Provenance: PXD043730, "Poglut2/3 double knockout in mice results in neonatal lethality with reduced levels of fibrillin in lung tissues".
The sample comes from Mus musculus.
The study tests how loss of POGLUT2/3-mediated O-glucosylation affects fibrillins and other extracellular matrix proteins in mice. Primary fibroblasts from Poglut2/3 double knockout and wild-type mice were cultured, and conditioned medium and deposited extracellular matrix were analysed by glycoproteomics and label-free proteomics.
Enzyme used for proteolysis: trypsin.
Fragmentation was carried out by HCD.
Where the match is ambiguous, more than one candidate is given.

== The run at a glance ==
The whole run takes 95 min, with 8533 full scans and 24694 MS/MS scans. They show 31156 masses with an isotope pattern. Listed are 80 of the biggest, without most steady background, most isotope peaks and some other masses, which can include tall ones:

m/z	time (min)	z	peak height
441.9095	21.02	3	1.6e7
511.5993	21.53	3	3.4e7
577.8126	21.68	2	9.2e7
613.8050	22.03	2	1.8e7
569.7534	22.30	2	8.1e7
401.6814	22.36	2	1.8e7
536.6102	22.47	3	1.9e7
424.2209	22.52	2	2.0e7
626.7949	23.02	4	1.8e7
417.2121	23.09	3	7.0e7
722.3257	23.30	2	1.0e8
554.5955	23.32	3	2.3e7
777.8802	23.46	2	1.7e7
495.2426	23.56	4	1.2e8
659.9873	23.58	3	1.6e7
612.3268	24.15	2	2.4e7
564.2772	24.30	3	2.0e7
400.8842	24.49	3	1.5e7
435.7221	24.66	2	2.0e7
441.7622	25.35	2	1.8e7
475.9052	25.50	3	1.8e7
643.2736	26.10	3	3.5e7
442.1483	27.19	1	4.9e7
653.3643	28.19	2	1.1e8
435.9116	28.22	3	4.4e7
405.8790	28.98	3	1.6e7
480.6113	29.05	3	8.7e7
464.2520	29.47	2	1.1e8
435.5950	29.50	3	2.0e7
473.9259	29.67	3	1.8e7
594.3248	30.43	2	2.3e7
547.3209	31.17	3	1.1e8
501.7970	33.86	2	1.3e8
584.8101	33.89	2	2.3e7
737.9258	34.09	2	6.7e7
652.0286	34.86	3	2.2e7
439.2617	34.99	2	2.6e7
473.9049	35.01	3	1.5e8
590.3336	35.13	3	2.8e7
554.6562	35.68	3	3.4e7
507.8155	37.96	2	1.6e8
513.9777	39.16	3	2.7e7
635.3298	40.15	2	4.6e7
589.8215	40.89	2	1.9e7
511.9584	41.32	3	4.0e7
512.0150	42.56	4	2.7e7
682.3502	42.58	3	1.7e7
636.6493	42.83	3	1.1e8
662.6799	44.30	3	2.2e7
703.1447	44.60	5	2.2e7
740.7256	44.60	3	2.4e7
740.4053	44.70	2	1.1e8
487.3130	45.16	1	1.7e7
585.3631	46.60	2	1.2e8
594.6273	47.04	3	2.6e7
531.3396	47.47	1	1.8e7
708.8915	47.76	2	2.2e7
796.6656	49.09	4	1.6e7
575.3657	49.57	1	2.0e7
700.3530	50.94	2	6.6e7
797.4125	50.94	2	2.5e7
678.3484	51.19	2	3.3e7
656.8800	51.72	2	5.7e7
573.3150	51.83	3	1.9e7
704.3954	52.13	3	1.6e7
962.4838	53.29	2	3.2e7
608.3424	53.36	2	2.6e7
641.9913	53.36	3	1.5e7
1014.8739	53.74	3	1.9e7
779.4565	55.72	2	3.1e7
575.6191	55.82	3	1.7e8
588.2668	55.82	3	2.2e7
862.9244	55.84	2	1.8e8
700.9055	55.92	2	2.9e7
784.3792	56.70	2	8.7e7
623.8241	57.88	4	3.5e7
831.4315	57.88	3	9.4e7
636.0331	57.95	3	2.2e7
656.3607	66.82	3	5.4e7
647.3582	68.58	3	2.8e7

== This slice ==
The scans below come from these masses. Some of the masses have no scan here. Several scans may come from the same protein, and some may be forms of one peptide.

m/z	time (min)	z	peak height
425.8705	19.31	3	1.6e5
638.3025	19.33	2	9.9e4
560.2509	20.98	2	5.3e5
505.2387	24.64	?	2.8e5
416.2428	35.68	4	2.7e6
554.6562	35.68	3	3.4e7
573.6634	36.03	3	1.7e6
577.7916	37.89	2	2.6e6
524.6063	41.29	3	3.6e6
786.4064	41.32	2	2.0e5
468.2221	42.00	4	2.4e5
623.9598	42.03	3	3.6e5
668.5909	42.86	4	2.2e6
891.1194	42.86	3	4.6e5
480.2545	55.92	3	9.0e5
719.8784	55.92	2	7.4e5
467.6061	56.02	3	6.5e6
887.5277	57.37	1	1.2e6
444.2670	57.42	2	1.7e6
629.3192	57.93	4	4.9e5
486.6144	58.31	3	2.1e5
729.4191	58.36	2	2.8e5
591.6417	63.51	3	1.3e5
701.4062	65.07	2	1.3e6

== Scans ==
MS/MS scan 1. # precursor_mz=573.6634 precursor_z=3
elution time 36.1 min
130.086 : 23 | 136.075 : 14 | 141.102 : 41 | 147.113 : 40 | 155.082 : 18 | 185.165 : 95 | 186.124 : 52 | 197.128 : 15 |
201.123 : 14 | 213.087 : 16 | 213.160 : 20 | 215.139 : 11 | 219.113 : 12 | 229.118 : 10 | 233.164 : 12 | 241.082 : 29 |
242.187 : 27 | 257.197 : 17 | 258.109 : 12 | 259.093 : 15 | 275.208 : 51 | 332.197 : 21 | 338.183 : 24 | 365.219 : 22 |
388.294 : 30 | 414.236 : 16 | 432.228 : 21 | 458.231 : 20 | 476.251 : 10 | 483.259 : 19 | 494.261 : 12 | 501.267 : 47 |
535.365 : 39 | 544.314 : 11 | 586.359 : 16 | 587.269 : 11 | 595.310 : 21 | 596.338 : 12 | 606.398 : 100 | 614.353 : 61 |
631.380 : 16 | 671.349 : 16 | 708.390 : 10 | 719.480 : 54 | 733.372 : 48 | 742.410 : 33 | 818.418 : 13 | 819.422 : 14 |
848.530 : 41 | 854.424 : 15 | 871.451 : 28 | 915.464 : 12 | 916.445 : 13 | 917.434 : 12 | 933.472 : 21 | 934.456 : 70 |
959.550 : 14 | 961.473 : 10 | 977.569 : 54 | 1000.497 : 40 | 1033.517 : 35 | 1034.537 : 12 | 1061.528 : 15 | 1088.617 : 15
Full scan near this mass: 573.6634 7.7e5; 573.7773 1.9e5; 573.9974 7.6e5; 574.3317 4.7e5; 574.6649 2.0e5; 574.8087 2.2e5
Hits: {"(+57.02)-KVESLQEEIAFLKK": "55%", "K(+57.02)VESLQEEIAFLKK": "30%"}
Identified fragments for the leading candidate:
130.09: y1-NH3
147.11: y1
186.12: b1
201.12: int. SL
219.11: int. AF
229.12: int. VE
241.08: int. EE-H2O
242.19: int. LK
257.20: a2
258.11: int. QE
259.09: int. EE
275.21: y2
332.20: int. IAF
388.29: y3
414.24: b3
483.26: b4-H2O
501.27: b4
535.37: y4
544.31: y9-H2O++
586.36: a5
596.34: b5-H2O
606.40: y5
614.35: b5
719.48: y6
742.41: b6
848.53: y7
854.42: b7-NH3
871.45: b7
959.55: y8-H2O
977.57: y8
1000.50: b8

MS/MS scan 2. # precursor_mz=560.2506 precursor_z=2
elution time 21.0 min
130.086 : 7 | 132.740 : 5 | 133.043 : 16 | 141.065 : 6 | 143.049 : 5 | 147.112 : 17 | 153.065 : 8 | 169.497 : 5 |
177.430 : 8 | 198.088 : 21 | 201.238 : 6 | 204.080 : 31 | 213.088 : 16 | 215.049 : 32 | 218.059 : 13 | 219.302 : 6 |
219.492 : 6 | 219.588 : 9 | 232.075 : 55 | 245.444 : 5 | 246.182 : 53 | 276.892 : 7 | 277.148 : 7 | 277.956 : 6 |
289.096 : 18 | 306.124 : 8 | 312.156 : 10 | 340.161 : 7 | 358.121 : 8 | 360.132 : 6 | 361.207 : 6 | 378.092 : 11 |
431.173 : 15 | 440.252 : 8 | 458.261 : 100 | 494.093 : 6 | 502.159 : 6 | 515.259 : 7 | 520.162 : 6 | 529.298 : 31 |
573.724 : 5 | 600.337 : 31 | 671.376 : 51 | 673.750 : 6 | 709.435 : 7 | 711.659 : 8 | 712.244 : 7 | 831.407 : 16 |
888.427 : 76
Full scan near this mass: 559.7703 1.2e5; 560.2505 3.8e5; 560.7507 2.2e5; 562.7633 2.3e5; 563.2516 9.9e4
Hits: {"AC(+57.02)GC(+57.02)AAAPDVK": "99%"}
Identified fragments:
130.09: y1-NH3
133.04: imm(C(cam))
147.11: y1
204.08: a2
213.09: int. PD
218.06: int. C(+57.02)G
232.08: b2
246.18: y2
289.10: b3
312.16: int. PDV
360.13: int. GC(+57.02)AA
361.21: y3
378.09: int. C(+57.02)GC(+57.02)
440.25: y4-H2O
458.26: y4
502.16: b5-H2O
520.16: b5
529.30: y5
600.34: y6
671.38: y7
831.41: y8
888.43: y9

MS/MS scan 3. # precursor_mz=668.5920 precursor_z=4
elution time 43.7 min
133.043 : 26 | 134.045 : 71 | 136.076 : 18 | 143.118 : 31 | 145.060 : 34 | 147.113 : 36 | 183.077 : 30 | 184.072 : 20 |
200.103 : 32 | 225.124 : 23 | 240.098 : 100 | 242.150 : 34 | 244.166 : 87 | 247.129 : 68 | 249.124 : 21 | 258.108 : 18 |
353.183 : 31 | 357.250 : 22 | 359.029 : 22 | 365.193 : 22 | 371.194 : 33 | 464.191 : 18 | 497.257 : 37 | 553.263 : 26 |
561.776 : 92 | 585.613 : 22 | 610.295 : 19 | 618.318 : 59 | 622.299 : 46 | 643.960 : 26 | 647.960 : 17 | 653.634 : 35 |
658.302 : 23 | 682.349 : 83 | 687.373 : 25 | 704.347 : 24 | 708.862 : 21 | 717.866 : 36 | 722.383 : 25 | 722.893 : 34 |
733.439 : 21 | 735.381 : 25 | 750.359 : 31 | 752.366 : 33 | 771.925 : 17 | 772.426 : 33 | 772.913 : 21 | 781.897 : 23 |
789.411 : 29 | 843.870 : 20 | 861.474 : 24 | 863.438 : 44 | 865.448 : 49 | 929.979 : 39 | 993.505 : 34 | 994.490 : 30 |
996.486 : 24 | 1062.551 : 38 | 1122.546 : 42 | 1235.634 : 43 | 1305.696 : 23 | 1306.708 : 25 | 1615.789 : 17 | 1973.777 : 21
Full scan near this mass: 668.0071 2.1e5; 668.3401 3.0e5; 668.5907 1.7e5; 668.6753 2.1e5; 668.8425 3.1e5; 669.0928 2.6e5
Hits: {"KLHDEEIQELQAQIQEQHVQID": "99%"}
Identified fragments:
134.05: y1
247.13: y2
353.18: int. EIQ-H2O
365.19: int. QHV
371.19: int. EIQ
497.26: b8++
553.26: b9-NH3++
561.78: b9++
618.32: b10++
682.35: b11++
708.86: b12-H2O++
717.87: b12++
752.37: b6
781.90: b13++
865.45: b7
993.51: b8
996.49: y8
1122.55: b9
1235.63: b10

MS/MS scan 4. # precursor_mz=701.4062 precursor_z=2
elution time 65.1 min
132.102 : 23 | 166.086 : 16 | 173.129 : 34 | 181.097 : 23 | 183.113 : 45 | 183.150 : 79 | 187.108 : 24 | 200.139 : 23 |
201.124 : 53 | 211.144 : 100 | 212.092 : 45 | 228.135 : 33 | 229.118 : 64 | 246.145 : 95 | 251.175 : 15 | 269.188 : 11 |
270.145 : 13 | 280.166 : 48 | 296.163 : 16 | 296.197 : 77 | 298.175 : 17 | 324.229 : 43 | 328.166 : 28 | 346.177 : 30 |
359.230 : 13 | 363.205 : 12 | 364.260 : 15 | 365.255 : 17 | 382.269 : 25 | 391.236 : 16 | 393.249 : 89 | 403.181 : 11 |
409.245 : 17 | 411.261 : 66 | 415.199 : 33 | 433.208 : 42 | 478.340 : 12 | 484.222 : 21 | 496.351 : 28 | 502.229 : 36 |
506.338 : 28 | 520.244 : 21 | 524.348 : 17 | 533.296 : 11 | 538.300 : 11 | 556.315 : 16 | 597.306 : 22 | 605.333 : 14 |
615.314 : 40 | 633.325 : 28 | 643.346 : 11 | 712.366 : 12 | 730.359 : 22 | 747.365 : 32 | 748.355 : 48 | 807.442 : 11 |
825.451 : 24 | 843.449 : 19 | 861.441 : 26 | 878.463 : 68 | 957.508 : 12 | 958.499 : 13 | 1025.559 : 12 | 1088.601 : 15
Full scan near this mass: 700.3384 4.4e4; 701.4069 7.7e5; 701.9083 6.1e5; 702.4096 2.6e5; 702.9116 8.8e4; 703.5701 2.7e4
Hits: {"ISLPLPTFSSLNL": "99%"}
Identified fragments:
132.10: y1
173.13: a2
183.11: b2-H2O
201.12: b2
228.14: y2-H2O
229.12: y2-NH3
246.15: y2
280.17: int. SLP-H2O
296.20: b3-H2O
298.18: int. SLP
324.23: int. LPL
328.17: int. PTF-H2O
346.18: int. PTF
359.23: y3
393.25: b4-H2O
409.25: int. PLPT
411.26: b4
433.21: int. PTFS
496.35: a5
506.34: b5-H2O
520.24: int. PTFSS
524.35: b5
533.30: y5
556.32: int. PLPTF
633.33: int. PTFSSL
643.35: int. PLPTFS
861.44: y8-NH3
878.46: y8
1025.56: b10-H2O
1088.60: y10

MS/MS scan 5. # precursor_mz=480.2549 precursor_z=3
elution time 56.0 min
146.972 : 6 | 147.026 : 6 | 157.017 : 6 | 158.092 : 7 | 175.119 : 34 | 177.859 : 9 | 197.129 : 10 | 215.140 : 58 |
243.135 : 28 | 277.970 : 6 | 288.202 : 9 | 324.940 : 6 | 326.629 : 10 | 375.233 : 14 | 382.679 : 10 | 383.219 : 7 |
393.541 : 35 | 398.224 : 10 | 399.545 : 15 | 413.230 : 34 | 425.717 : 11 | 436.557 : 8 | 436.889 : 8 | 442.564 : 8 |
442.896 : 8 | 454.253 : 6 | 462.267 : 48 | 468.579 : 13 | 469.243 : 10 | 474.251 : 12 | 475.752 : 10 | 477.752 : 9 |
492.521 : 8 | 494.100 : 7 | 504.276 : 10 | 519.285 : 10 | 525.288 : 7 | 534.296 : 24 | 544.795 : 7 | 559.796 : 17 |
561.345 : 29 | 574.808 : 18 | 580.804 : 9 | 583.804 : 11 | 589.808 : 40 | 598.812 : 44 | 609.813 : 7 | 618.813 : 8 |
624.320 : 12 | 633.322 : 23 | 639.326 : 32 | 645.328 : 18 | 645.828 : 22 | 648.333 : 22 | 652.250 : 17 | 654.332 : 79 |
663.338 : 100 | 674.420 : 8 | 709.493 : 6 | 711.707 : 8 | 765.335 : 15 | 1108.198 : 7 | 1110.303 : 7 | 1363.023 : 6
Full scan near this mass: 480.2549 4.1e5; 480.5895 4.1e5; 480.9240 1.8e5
Hits: {"LEELELLVSSLR with a calcium ion in place of two protons (+37.947 Da); the site is not settled": "90%"}
Identified fragments:
158.09: y1-NH3
175.12: y1
215.14: a2
243.14: b2
288.20: y2
375.23: y3
399.55: y10+++
462.27: y4
469.24: y8-NH3++
474.25: precursor-H2O+++
477.75: y8++
525.29: y9-H2O++
534.30: y9++
561.35: y5
589.81: y10-H2O++
598.81: y10++
652.25: b5
654.33: y11-H2O++
663.34: y11++
674.42: y6
765.34: b6

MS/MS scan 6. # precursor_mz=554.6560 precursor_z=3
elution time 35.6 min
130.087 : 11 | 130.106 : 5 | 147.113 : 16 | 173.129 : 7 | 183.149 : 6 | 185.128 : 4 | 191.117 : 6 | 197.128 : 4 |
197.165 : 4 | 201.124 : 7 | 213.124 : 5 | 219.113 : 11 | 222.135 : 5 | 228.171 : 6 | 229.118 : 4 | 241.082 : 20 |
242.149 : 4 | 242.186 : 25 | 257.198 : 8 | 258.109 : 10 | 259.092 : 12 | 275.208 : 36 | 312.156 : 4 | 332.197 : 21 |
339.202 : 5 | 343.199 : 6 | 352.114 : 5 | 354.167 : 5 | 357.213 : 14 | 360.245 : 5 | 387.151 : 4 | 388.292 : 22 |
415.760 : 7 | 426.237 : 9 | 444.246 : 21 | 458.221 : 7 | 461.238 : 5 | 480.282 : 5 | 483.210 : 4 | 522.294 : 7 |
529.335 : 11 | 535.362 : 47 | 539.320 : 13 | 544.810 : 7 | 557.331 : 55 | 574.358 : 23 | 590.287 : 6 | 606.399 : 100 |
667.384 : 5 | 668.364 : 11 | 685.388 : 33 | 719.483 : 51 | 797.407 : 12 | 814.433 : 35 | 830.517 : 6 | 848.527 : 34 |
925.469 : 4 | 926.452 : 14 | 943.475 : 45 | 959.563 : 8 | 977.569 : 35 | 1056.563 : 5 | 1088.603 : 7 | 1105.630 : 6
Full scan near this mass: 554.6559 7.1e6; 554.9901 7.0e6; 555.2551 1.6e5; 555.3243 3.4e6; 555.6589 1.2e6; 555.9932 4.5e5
Hits: {"KVESLQEEIAFLKK": "99%"}
Identified fragments:
130.09: y1-NH3
147.11: y1
173.13: int. SL-CO
185.13: int. IA
191.12: int. AF-CO
201.12: int. SL
219.11: int. AF
228.17: b2
229.12: int. VE
241.08: int. EE-H2O
242.15: int. LQ
242.19: int. LK
257.20: y2-H2O
258.11: int. QE
259.09: int. EE
275.21: y2
332.20: int. IAF
339.20: b3-H2O
343.20: b6++
357.21: b3
360.25: y6++
387.15: int. QEE
388.29: y3
415.76: y7-H2O++
426.24: b4-H2O
444.25: b4
461.24: int. EIAF
480.28: y8-H2O++
529.34: a5
535.36: y4
539.32: b5-H2O
557.33: b5
606.40: y5
667.38: b6-H2O
668.36: b6-NH3
685.39: b6
719.48: y6
797.41: b7-NH3
814.43: b7
830.52: y7-H2O
848.53: y7
925.47: b8-H2O
926.45: b8-NH3
943.48: b8
959.56: y8-H2O
977.57: y8
1056.56: b9
1088.60: y9-NH3
1105.63: y9

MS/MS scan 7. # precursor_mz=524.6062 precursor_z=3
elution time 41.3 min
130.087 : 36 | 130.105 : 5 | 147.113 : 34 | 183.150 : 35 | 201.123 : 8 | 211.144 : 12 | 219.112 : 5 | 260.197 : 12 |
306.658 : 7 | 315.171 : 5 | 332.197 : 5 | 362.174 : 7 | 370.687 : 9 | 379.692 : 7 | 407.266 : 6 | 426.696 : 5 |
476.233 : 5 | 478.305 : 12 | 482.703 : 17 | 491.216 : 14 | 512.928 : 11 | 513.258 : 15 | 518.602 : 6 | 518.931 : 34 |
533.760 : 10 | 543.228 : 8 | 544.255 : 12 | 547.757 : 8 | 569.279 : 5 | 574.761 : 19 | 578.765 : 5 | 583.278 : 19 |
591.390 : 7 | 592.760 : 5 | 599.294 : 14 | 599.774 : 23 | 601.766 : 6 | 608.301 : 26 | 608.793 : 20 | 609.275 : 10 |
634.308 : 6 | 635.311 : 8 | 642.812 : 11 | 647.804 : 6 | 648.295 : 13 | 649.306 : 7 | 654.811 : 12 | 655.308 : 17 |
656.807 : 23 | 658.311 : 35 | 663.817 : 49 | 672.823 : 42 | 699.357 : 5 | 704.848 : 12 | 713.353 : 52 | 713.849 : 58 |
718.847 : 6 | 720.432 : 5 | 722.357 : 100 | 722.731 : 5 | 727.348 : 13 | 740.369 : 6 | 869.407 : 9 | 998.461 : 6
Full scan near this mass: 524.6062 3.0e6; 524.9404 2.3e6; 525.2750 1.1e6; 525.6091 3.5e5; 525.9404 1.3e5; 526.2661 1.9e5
Hits: {"KVESLQEEIAFLK plus a calcium ion in place of two protons (+37.947 Da), site not determined": "90%"}
Identified fragments:
130.09: y1-NH3
147.11: y1
201.12: int. SL
211.14: b2-NH3
219.11: int. AF
260.20: y2
332.20: int. IAF
407.27: y3
426.70: b7++
478.31: y4
482.70: b8-NH3++
491.22: b8++
518.60: precursor-H2O+++
518.93: precursor-NH3+++
547.76: b9++
574.76: b10-NH3++
583.28: b10++
591.39: y5
599.29: y10-H2O++
608.30: y10++
647.80: b11-H2O++
648.30: b11-NH3++
656.81: b11++
663.82: y11-H2O++
672.82: y11++
704.85: b12-NH3++
713.35: b12++
713.85: y12-NH3++
720.43: y6
722.36: y12++
869.41: y7-H2O
998.46: y8-NH3

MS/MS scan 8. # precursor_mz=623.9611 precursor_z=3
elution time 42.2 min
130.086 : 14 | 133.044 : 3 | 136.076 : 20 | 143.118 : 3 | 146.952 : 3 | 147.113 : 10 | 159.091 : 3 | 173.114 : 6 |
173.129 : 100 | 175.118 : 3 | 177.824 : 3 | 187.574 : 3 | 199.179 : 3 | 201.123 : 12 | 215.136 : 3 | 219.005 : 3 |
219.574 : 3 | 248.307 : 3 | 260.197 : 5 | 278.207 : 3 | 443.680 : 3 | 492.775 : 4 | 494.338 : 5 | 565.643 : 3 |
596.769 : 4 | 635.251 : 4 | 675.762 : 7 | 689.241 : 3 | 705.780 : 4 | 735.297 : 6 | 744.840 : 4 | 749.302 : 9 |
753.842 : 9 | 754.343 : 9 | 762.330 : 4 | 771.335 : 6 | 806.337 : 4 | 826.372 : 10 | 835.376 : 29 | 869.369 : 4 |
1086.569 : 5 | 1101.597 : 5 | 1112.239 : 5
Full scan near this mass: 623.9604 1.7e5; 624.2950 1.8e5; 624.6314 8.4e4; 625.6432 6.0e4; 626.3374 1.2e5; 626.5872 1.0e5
Hits: {"SIYGEKFEDENFILK + a calcium ion in place of two protons (+37.947 Da) (site open)": "90%"}
Identified fragments:
130.09: y1-NH3
136.08: imm(Y)
147.11: y1
173.13: a2
201.12: b2
260.20: y2
596.77: y9++
675.76: b11++
744.84: y12-H2O++
749.30: b12++
753.84: y12++
754.34: y12++ isotope
826.37: y13-H2O++
835.38: y13++

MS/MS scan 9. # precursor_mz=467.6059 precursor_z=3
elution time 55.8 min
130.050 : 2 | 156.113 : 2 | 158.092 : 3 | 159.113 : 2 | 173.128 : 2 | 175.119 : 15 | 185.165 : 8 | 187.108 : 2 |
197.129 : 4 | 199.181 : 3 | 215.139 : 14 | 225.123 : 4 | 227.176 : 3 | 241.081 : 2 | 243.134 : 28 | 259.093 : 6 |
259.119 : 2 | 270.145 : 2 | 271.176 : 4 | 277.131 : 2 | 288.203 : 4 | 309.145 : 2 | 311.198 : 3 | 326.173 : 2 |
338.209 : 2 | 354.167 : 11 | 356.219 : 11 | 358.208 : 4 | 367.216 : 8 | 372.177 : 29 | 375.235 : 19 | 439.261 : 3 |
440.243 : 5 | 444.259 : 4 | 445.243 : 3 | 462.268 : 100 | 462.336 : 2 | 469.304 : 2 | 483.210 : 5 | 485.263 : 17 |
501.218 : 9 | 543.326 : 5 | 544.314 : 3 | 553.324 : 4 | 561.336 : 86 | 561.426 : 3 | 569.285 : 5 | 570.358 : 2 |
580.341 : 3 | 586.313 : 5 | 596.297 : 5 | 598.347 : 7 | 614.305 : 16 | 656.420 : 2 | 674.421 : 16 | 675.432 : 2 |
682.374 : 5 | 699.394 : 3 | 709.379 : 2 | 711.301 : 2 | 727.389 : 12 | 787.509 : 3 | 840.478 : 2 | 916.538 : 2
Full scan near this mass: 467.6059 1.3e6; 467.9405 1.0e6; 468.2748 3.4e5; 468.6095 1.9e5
Compared with scan 5, the neutral mass is about 37.95 Da lighter. Recurring here: that scan's b2, y1, y2, y3, y4, y5 and y6. Shifted by that mass: scan 5's b5 to 614.31, b6 to 727.39.
Hits: {"LEELELLVSSLR": "99%"}
Identified fragments:
158.09: y1-NH3
159.11: int. VS-CO
175.12: y1
187.11: int. VS
199.18: int. LL-CO
215.14: a2
225.12: b2-H2O
227.18: int. LL
241.08: int. EE-H2O
243.13: b2
259.09: int. EE
271.18: y2-NH3
288.20: y2
338.21: int. LEL-H2O
354.17: b3-H2O
356.22: int. LEL
358.21: y3-NH3
372.18: b3
375.24: y3
444.26: y4-H2O
445.24: y4-NH3
462.27: y4
469.30: int. LELL
485.26: b4
501.22: int. EELE
543.33: y5-H2O
544.31: y5-NH3
561.34: y5
586.31: a5
596.30: b5-H2O
614.31: b5
674.42: y6
699.39: a6
709.38: b6-H2O
727.39: b6
787.51: y7
840.48: b7

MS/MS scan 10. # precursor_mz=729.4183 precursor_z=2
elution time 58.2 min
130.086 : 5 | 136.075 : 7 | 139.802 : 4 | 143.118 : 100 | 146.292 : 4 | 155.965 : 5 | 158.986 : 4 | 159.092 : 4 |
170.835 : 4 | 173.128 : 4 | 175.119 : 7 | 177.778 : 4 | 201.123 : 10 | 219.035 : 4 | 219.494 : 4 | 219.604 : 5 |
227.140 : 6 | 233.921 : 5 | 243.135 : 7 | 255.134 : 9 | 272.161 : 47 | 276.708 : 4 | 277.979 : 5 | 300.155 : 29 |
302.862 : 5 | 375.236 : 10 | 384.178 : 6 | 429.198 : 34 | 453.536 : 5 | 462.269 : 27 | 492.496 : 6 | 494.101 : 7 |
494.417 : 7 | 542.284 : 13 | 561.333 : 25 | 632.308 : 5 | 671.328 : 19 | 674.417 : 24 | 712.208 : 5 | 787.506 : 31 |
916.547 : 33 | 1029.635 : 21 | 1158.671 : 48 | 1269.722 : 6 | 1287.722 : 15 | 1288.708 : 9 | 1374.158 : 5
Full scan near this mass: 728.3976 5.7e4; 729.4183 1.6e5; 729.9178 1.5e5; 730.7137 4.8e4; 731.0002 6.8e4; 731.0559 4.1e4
Relative to scan 9, this peptide measures about 57.03 Da heavier. Recurring here: scan 9's y1, y3, y4, y5, y6 and y7. Shifted by that mass: that scan's b2 to 300.16, b3 to 429.20, b4 to 542.28, b5 to 671.33.
Hits: {"(+57.02)-LEELELLVSSLR": "85%", "none of these": "15%"}
Identified fragments:
143.12: a1
173.13: int. SL-CO
175.12: y1
201.12: int. SL
243.14: int. EL
272.16: a2
300.16: b2
375.24: y3
429.20: b3
462.27: y4
542.28: b4
561.33: y5
671.33: b5
674.42: y6
787.51: y7
916.55: y8
1029.64: y9
1158.67: y10
1269.72: y11-H2O
1287.72: y11

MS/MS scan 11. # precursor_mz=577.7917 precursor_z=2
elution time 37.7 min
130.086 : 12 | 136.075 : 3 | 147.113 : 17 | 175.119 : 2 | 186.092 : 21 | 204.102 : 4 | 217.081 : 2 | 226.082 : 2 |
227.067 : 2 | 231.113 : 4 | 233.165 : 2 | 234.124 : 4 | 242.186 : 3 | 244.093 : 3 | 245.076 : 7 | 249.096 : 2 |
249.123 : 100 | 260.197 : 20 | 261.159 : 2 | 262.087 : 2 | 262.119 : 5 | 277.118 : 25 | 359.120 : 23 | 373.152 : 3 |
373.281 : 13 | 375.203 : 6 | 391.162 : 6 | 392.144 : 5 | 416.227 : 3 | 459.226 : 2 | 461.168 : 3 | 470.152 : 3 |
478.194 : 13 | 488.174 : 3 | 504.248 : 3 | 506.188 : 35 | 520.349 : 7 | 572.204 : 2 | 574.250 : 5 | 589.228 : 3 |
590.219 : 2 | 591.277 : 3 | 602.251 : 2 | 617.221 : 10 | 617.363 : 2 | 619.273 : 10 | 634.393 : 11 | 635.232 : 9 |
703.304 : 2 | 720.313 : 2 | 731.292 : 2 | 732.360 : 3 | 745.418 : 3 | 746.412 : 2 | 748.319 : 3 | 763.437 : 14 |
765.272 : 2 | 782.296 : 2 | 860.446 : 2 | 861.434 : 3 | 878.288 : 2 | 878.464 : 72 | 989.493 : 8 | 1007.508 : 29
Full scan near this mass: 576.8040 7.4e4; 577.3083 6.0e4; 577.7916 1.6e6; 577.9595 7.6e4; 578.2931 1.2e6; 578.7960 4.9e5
Hits: {"FEDENFILK": "99%"}
Identified fragments:
130.09: y1-NH3
147.11: y1
217.08: int. ED-CO
226.08: int. EN-H2O
227.07: int. ED-H2O
233.17: int. FI-CO
234.12: int. NF-CO
242.19: y2-H2O
244.09: int. EN
245.08: int. ED
249.12: a2
260.20: y2
261.16: int. FI
262.12: int. NF
277.12: b2
359.12: int. DEN
373.15: int. ENF-H2O
373.28: y3
375.20: int. NFI
391.16: int. ENF
392.14: b3
504.25: int. ENFI
506.19: int. DENF
520.35: y4
617.22: b5-H2O
617.36: y5-NH3
634.39: y5
635.23: b5
745.42: y6-H2O
746.41: y6-NH3
763.44: y6
765.27: b6-NH3
782.30: b6
860.45: y7-H2O
861.43: y7-NH3
878.46: y7
989.49: y8-H2O
1007.51: y8

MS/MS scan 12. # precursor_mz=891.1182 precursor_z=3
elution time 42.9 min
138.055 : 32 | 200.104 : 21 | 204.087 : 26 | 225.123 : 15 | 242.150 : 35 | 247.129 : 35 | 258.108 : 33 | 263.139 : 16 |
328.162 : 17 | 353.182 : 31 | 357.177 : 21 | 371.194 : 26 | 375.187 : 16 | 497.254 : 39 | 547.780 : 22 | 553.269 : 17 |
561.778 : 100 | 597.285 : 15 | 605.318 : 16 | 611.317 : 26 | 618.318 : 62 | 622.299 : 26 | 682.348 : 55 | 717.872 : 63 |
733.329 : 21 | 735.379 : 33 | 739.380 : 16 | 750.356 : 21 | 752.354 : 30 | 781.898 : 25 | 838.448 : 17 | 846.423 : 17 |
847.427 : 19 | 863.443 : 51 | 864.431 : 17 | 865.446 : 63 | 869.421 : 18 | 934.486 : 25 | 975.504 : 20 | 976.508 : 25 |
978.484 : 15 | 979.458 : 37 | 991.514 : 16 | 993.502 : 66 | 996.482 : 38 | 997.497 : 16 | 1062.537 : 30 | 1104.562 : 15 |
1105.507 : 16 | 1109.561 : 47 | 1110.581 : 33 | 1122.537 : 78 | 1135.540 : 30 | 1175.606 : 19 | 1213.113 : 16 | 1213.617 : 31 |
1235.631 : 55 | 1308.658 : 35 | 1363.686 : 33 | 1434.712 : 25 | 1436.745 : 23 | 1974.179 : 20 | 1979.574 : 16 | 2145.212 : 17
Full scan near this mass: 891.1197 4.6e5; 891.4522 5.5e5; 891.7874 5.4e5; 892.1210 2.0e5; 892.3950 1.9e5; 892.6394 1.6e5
The same neutral mass as scan 3, in a different charge state. Recurring here: that scan's b9++, b10, b10++, b11++, b12++, b13++, y2 and y8.
Hits: {"KLHDEEIQELQAQIQEQHVQID": "99%"}
Identified fragments:
200.10: int. QA
242.15: int. IQ
247.13: y2
258.11: int. QE
328.16: int. QAQ
353.18: int. EIQ-H2O
357.18: y3-H2O
371.19: int. EIQ
375.19: y3
497.25: b8++
553.27: b9-NH3++
561.78: b9++
611.32: y5
618.32: b10++
682.35: b11++
717.87: b12++
739.38: y6
752.35: b6
781.90: b13++
838.45: b14++
847.43: b7-H2O
865.45: b7
975.50: b8-H2O
979.46: y8-NH3
993.50: b8
996.48: y8
1105.51: b9-NH3
1109.56: y9
1122.54: b9
1213.11: b20++
1213.62: b20++ isotope
1235.63: b10
1308.66: y11
1363.69: b11
1434.71: b12

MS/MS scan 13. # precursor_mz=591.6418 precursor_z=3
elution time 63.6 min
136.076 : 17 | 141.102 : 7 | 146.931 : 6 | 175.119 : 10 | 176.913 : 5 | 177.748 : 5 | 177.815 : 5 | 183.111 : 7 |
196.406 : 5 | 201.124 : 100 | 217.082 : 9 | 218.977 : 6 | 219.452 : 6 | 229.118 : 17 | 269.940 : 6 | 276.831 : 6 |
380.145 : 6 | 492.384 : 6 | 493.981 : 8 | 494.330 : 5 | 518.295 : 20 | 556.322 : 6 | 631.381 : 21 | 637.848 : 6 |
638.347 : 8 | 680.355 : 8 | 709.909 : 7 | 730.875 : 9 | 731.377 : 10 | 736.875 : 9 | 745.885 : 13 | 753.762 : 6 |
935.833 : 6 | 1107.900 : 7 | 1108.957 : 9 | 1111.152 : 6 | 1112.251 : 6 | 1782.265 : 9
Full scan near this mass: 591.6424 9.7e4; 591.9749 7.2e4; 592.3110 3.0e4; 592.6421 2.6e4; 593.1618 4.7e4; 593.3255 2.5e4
Hits: not identified

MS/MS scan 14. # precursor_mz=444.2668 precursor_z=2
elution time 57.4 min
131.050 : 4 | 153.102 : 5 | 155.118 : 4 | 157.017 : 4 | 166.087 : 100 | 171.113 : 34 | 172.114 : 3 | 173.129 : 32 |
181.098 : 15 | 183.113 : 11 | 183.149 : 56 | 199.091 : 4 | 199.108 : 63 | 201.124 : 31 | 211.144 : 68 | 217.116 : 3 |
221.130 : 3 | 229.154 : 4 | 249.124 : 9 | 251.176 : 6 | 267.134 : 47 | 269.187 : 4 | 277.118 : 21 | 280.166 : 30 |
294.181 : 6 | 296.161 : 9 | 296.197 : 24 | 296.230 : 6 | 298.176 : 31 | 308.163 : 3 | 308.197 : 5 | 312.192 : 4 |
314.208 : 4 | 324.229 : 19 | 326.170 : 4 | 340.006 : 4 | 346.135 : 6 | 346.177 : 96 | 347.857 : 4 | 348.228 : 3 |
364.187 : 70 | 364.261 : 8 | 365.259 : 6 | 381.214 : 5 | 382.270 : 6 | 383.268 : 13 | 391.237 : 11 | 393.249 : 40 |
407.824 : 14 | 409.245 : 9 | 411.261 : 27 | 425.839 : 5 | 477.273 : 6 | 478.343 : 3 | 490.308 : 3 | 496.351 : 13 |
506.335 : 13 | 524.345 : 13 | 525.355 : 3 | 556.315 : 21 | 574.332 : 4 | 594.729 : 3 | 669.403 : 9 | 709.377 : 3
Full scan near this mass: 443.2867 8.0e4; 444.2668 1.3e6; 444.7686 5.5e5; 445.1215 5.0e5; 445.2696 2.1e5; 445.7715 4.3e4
Relative to scan 4, this peptide measures about 514.28 Da lighter. Recurring here: scan 4's b2, b4 and b5. Moved by the same mass: that scan's y8 to 364.19 (y3 here).
Hits: {"ISLPLPTF": "99%"}
Identified fragments:
166.09: y1
171.11: int. PT-CO
173.13: a2
181.10: int. PT-H2O
183.11: b2-H2O
183.15: int. LP-CO
199.11: int. PT
201.12: b2
211.14: int. LP
249.12: y2-H2O
267.13: y2
280.17: int. SLP-H2O
294.18: int. LPT-H2O
296.20: b3-H2O
298.18: int. SLP
308.20: int. PLP
312.19: int. LPT
314.21: b3
324.23: int. LPL
346.18: y3-H2O
364.19: y3
383.27: a4
393.25: b4-H2O
409.25: int. PLPT
411.26: b4
477.27: y4
496.35: a5
506.34: b5-H2O
524.35: b5
556.32: y5-H2O
669.40: y6-H2O

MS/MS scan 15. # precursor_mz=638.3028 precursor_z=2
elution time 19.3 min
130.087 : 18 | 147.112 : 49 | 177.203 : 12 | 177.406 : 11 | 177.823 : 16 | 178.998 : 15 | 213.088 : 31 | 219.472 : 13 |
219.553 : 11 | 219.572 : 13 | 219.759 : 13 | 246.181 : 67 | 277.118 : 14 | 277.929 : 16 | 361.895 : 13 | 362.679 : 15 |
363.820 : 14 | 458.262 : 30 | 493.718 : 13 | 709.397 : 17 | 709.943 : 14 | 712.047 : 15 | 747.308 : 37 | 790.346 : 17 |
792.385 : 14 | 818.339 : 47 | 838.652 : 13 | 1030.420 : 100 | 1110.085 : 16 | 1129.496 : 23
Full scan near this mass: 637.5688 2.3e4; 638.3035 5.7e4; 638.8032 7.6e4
Relative to scan 2, the neutral mass is about 156.10 Da heavier. Shared peaks include scan 2's y1, y2 and y4.
Hits: {"RAC(+57.02)GC(+57.02)AAAPDVK": "90%"}
Identified fragments:
130.09: y1-NH3
147.11: y1
213.09: int. PD
246.18: y2
458.26: y4
747.31: b7
790.35: a8
818.34: b8
1030.42: b10
1129.50: b11

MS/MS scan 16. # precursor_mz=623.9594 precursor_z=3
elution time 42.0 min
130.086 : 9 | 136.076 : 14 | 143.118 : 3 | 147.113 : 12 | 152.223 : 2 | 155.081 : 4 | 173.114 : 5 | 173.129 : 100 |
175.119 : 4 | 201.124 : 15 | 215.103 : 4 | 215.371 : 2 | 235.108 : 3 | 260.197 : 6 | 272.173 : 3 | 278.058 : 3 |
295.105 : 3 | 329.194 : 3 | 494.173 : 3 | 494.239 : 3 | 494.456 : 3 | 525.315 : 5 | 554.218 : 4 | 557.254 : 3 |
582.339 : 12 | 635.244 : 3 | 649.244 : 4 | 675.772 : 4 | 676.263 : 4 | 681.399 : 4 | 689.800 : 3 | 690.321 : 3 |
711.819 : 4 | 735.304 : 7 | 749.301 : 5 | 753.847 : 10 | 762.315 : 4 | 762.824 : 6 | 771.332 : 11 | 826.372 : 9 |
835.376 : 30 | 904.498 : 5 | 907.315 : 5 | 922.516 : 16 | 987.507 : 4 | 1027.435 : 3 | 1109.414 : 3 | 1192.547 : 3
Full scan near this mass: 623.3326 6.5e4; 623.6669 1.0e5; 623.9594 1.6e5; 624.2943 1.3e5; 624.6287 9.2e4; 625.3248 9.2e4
Same precursor as scan 8 and at about the same time. A modification may sit on another residue here, which would move the fragments between the two sites. Recurring here: scan 8's b2, b11++, b12++, y1, y2, y12++ and y13++.
Hits: {"SIYGEKFEDENFILK and a calcium ion in place of two protons (+37.947 Da), position not fixed by the fragments": "90%"}
Identified fragments:
130.09: y1-NH3
136.08: imm(Y)
147.11: y1
173.13: a2
201.12: b2
260.20: y2
554.22: b9++
557.25: y13+++
675.77: b11++
749.30: b12++
753.85: y12++
826.37: y13-H2O++
835.38: y13++

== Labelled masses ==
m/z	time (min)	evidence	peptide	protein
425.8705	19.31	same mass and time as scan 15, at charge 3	RAC(+57.02)GC(+57.02)AAAPDVK	Tnc
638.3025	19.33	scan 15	RAC(+57.02)GC(+57.02)AAAPDVK	Tnc
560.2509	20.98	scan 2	AC(+57.02)GC(+57.02)AAAPDVK	Tnc
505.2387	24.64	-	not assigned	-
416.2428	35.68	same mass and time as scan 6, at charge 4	KVESLQEEIAFLKK	Vim
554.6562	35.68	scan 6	KVESLQEEIAFLKK	Vim
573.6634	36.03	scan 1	(+57.02)-KVESLQEEIAFLKK (site uncertain)	Vim
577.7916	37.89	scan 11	FEDENFILK	Ppia
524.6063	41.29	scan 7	KVESLQEEIAFLK with a calcium ion in place of two protons (+37.947 Da) (unlocalised)	Vim
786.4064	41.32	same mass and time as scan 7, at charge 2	KVESLQEEIAFLK with a calcium ion in place of two protons (+37.947 Da); the site is not settled	Vim
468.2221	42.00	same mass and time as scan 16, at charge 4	SIYGEKFEDENFILK + a calcium ion in place of two protons (+37.947 Da) (site open)	Ppia
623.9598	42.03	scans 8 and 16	SIYGEKFEDENFILK and a calcium ion in place of two protons (+37.947 Da), position not fixed by the fragments	Ppia
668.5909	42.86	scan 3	KLHDEEIQELQAQIQEQHVQID	Vim
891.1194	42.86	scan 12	KLHDEEIQELQAQIQEQHVQID	Vim
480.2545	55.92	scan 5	LEELELLVSSLR plus a calcium ion in place of two protons (+37.947 Da), site not determined	Tnc
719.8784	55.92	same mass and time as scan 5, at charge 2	LEELELLVSSLR + a calcium ion in place of two protons (+37.947 Da) (site open)	Tnc
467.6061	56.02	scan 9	LEELELLVSSLR	Tnc
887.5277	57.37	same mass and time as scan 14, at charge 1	ISLPLPTF	Vim
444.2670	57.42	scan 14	ISLPLPTF	Vim
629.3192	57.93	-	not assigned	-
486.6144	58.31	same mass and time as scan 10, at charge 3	(+57.02)-LEELELLVSSLR	Tnc
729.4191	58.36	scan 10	(+57.02)-LEELELLVSSLR	Tnc
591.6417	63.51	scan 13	not assigned	-
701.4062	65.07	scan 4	ISLPLPTFSSLNL	Vim

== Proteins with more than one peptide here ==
- Scans 1, 3, 4, 6, 7, 12 and 14: 5 peptides of Vimentin (Vim, P20152). These scans cover residues 223-257 and 411-423 of its 466 residues.
- Scans 2, 5, 9, 10 and 15: 3 peptides of Tenascin (Tnc, Q80YX1). These scans cover residues 109-120 and 126-137 of its 2110 residues.
- Scans 8, 11 and 16: 2 peptides of Peptidyl-prolyl cis-trans isomerase A (Ppia, P17742). These scans cover residues 77-91 of its 164 residues.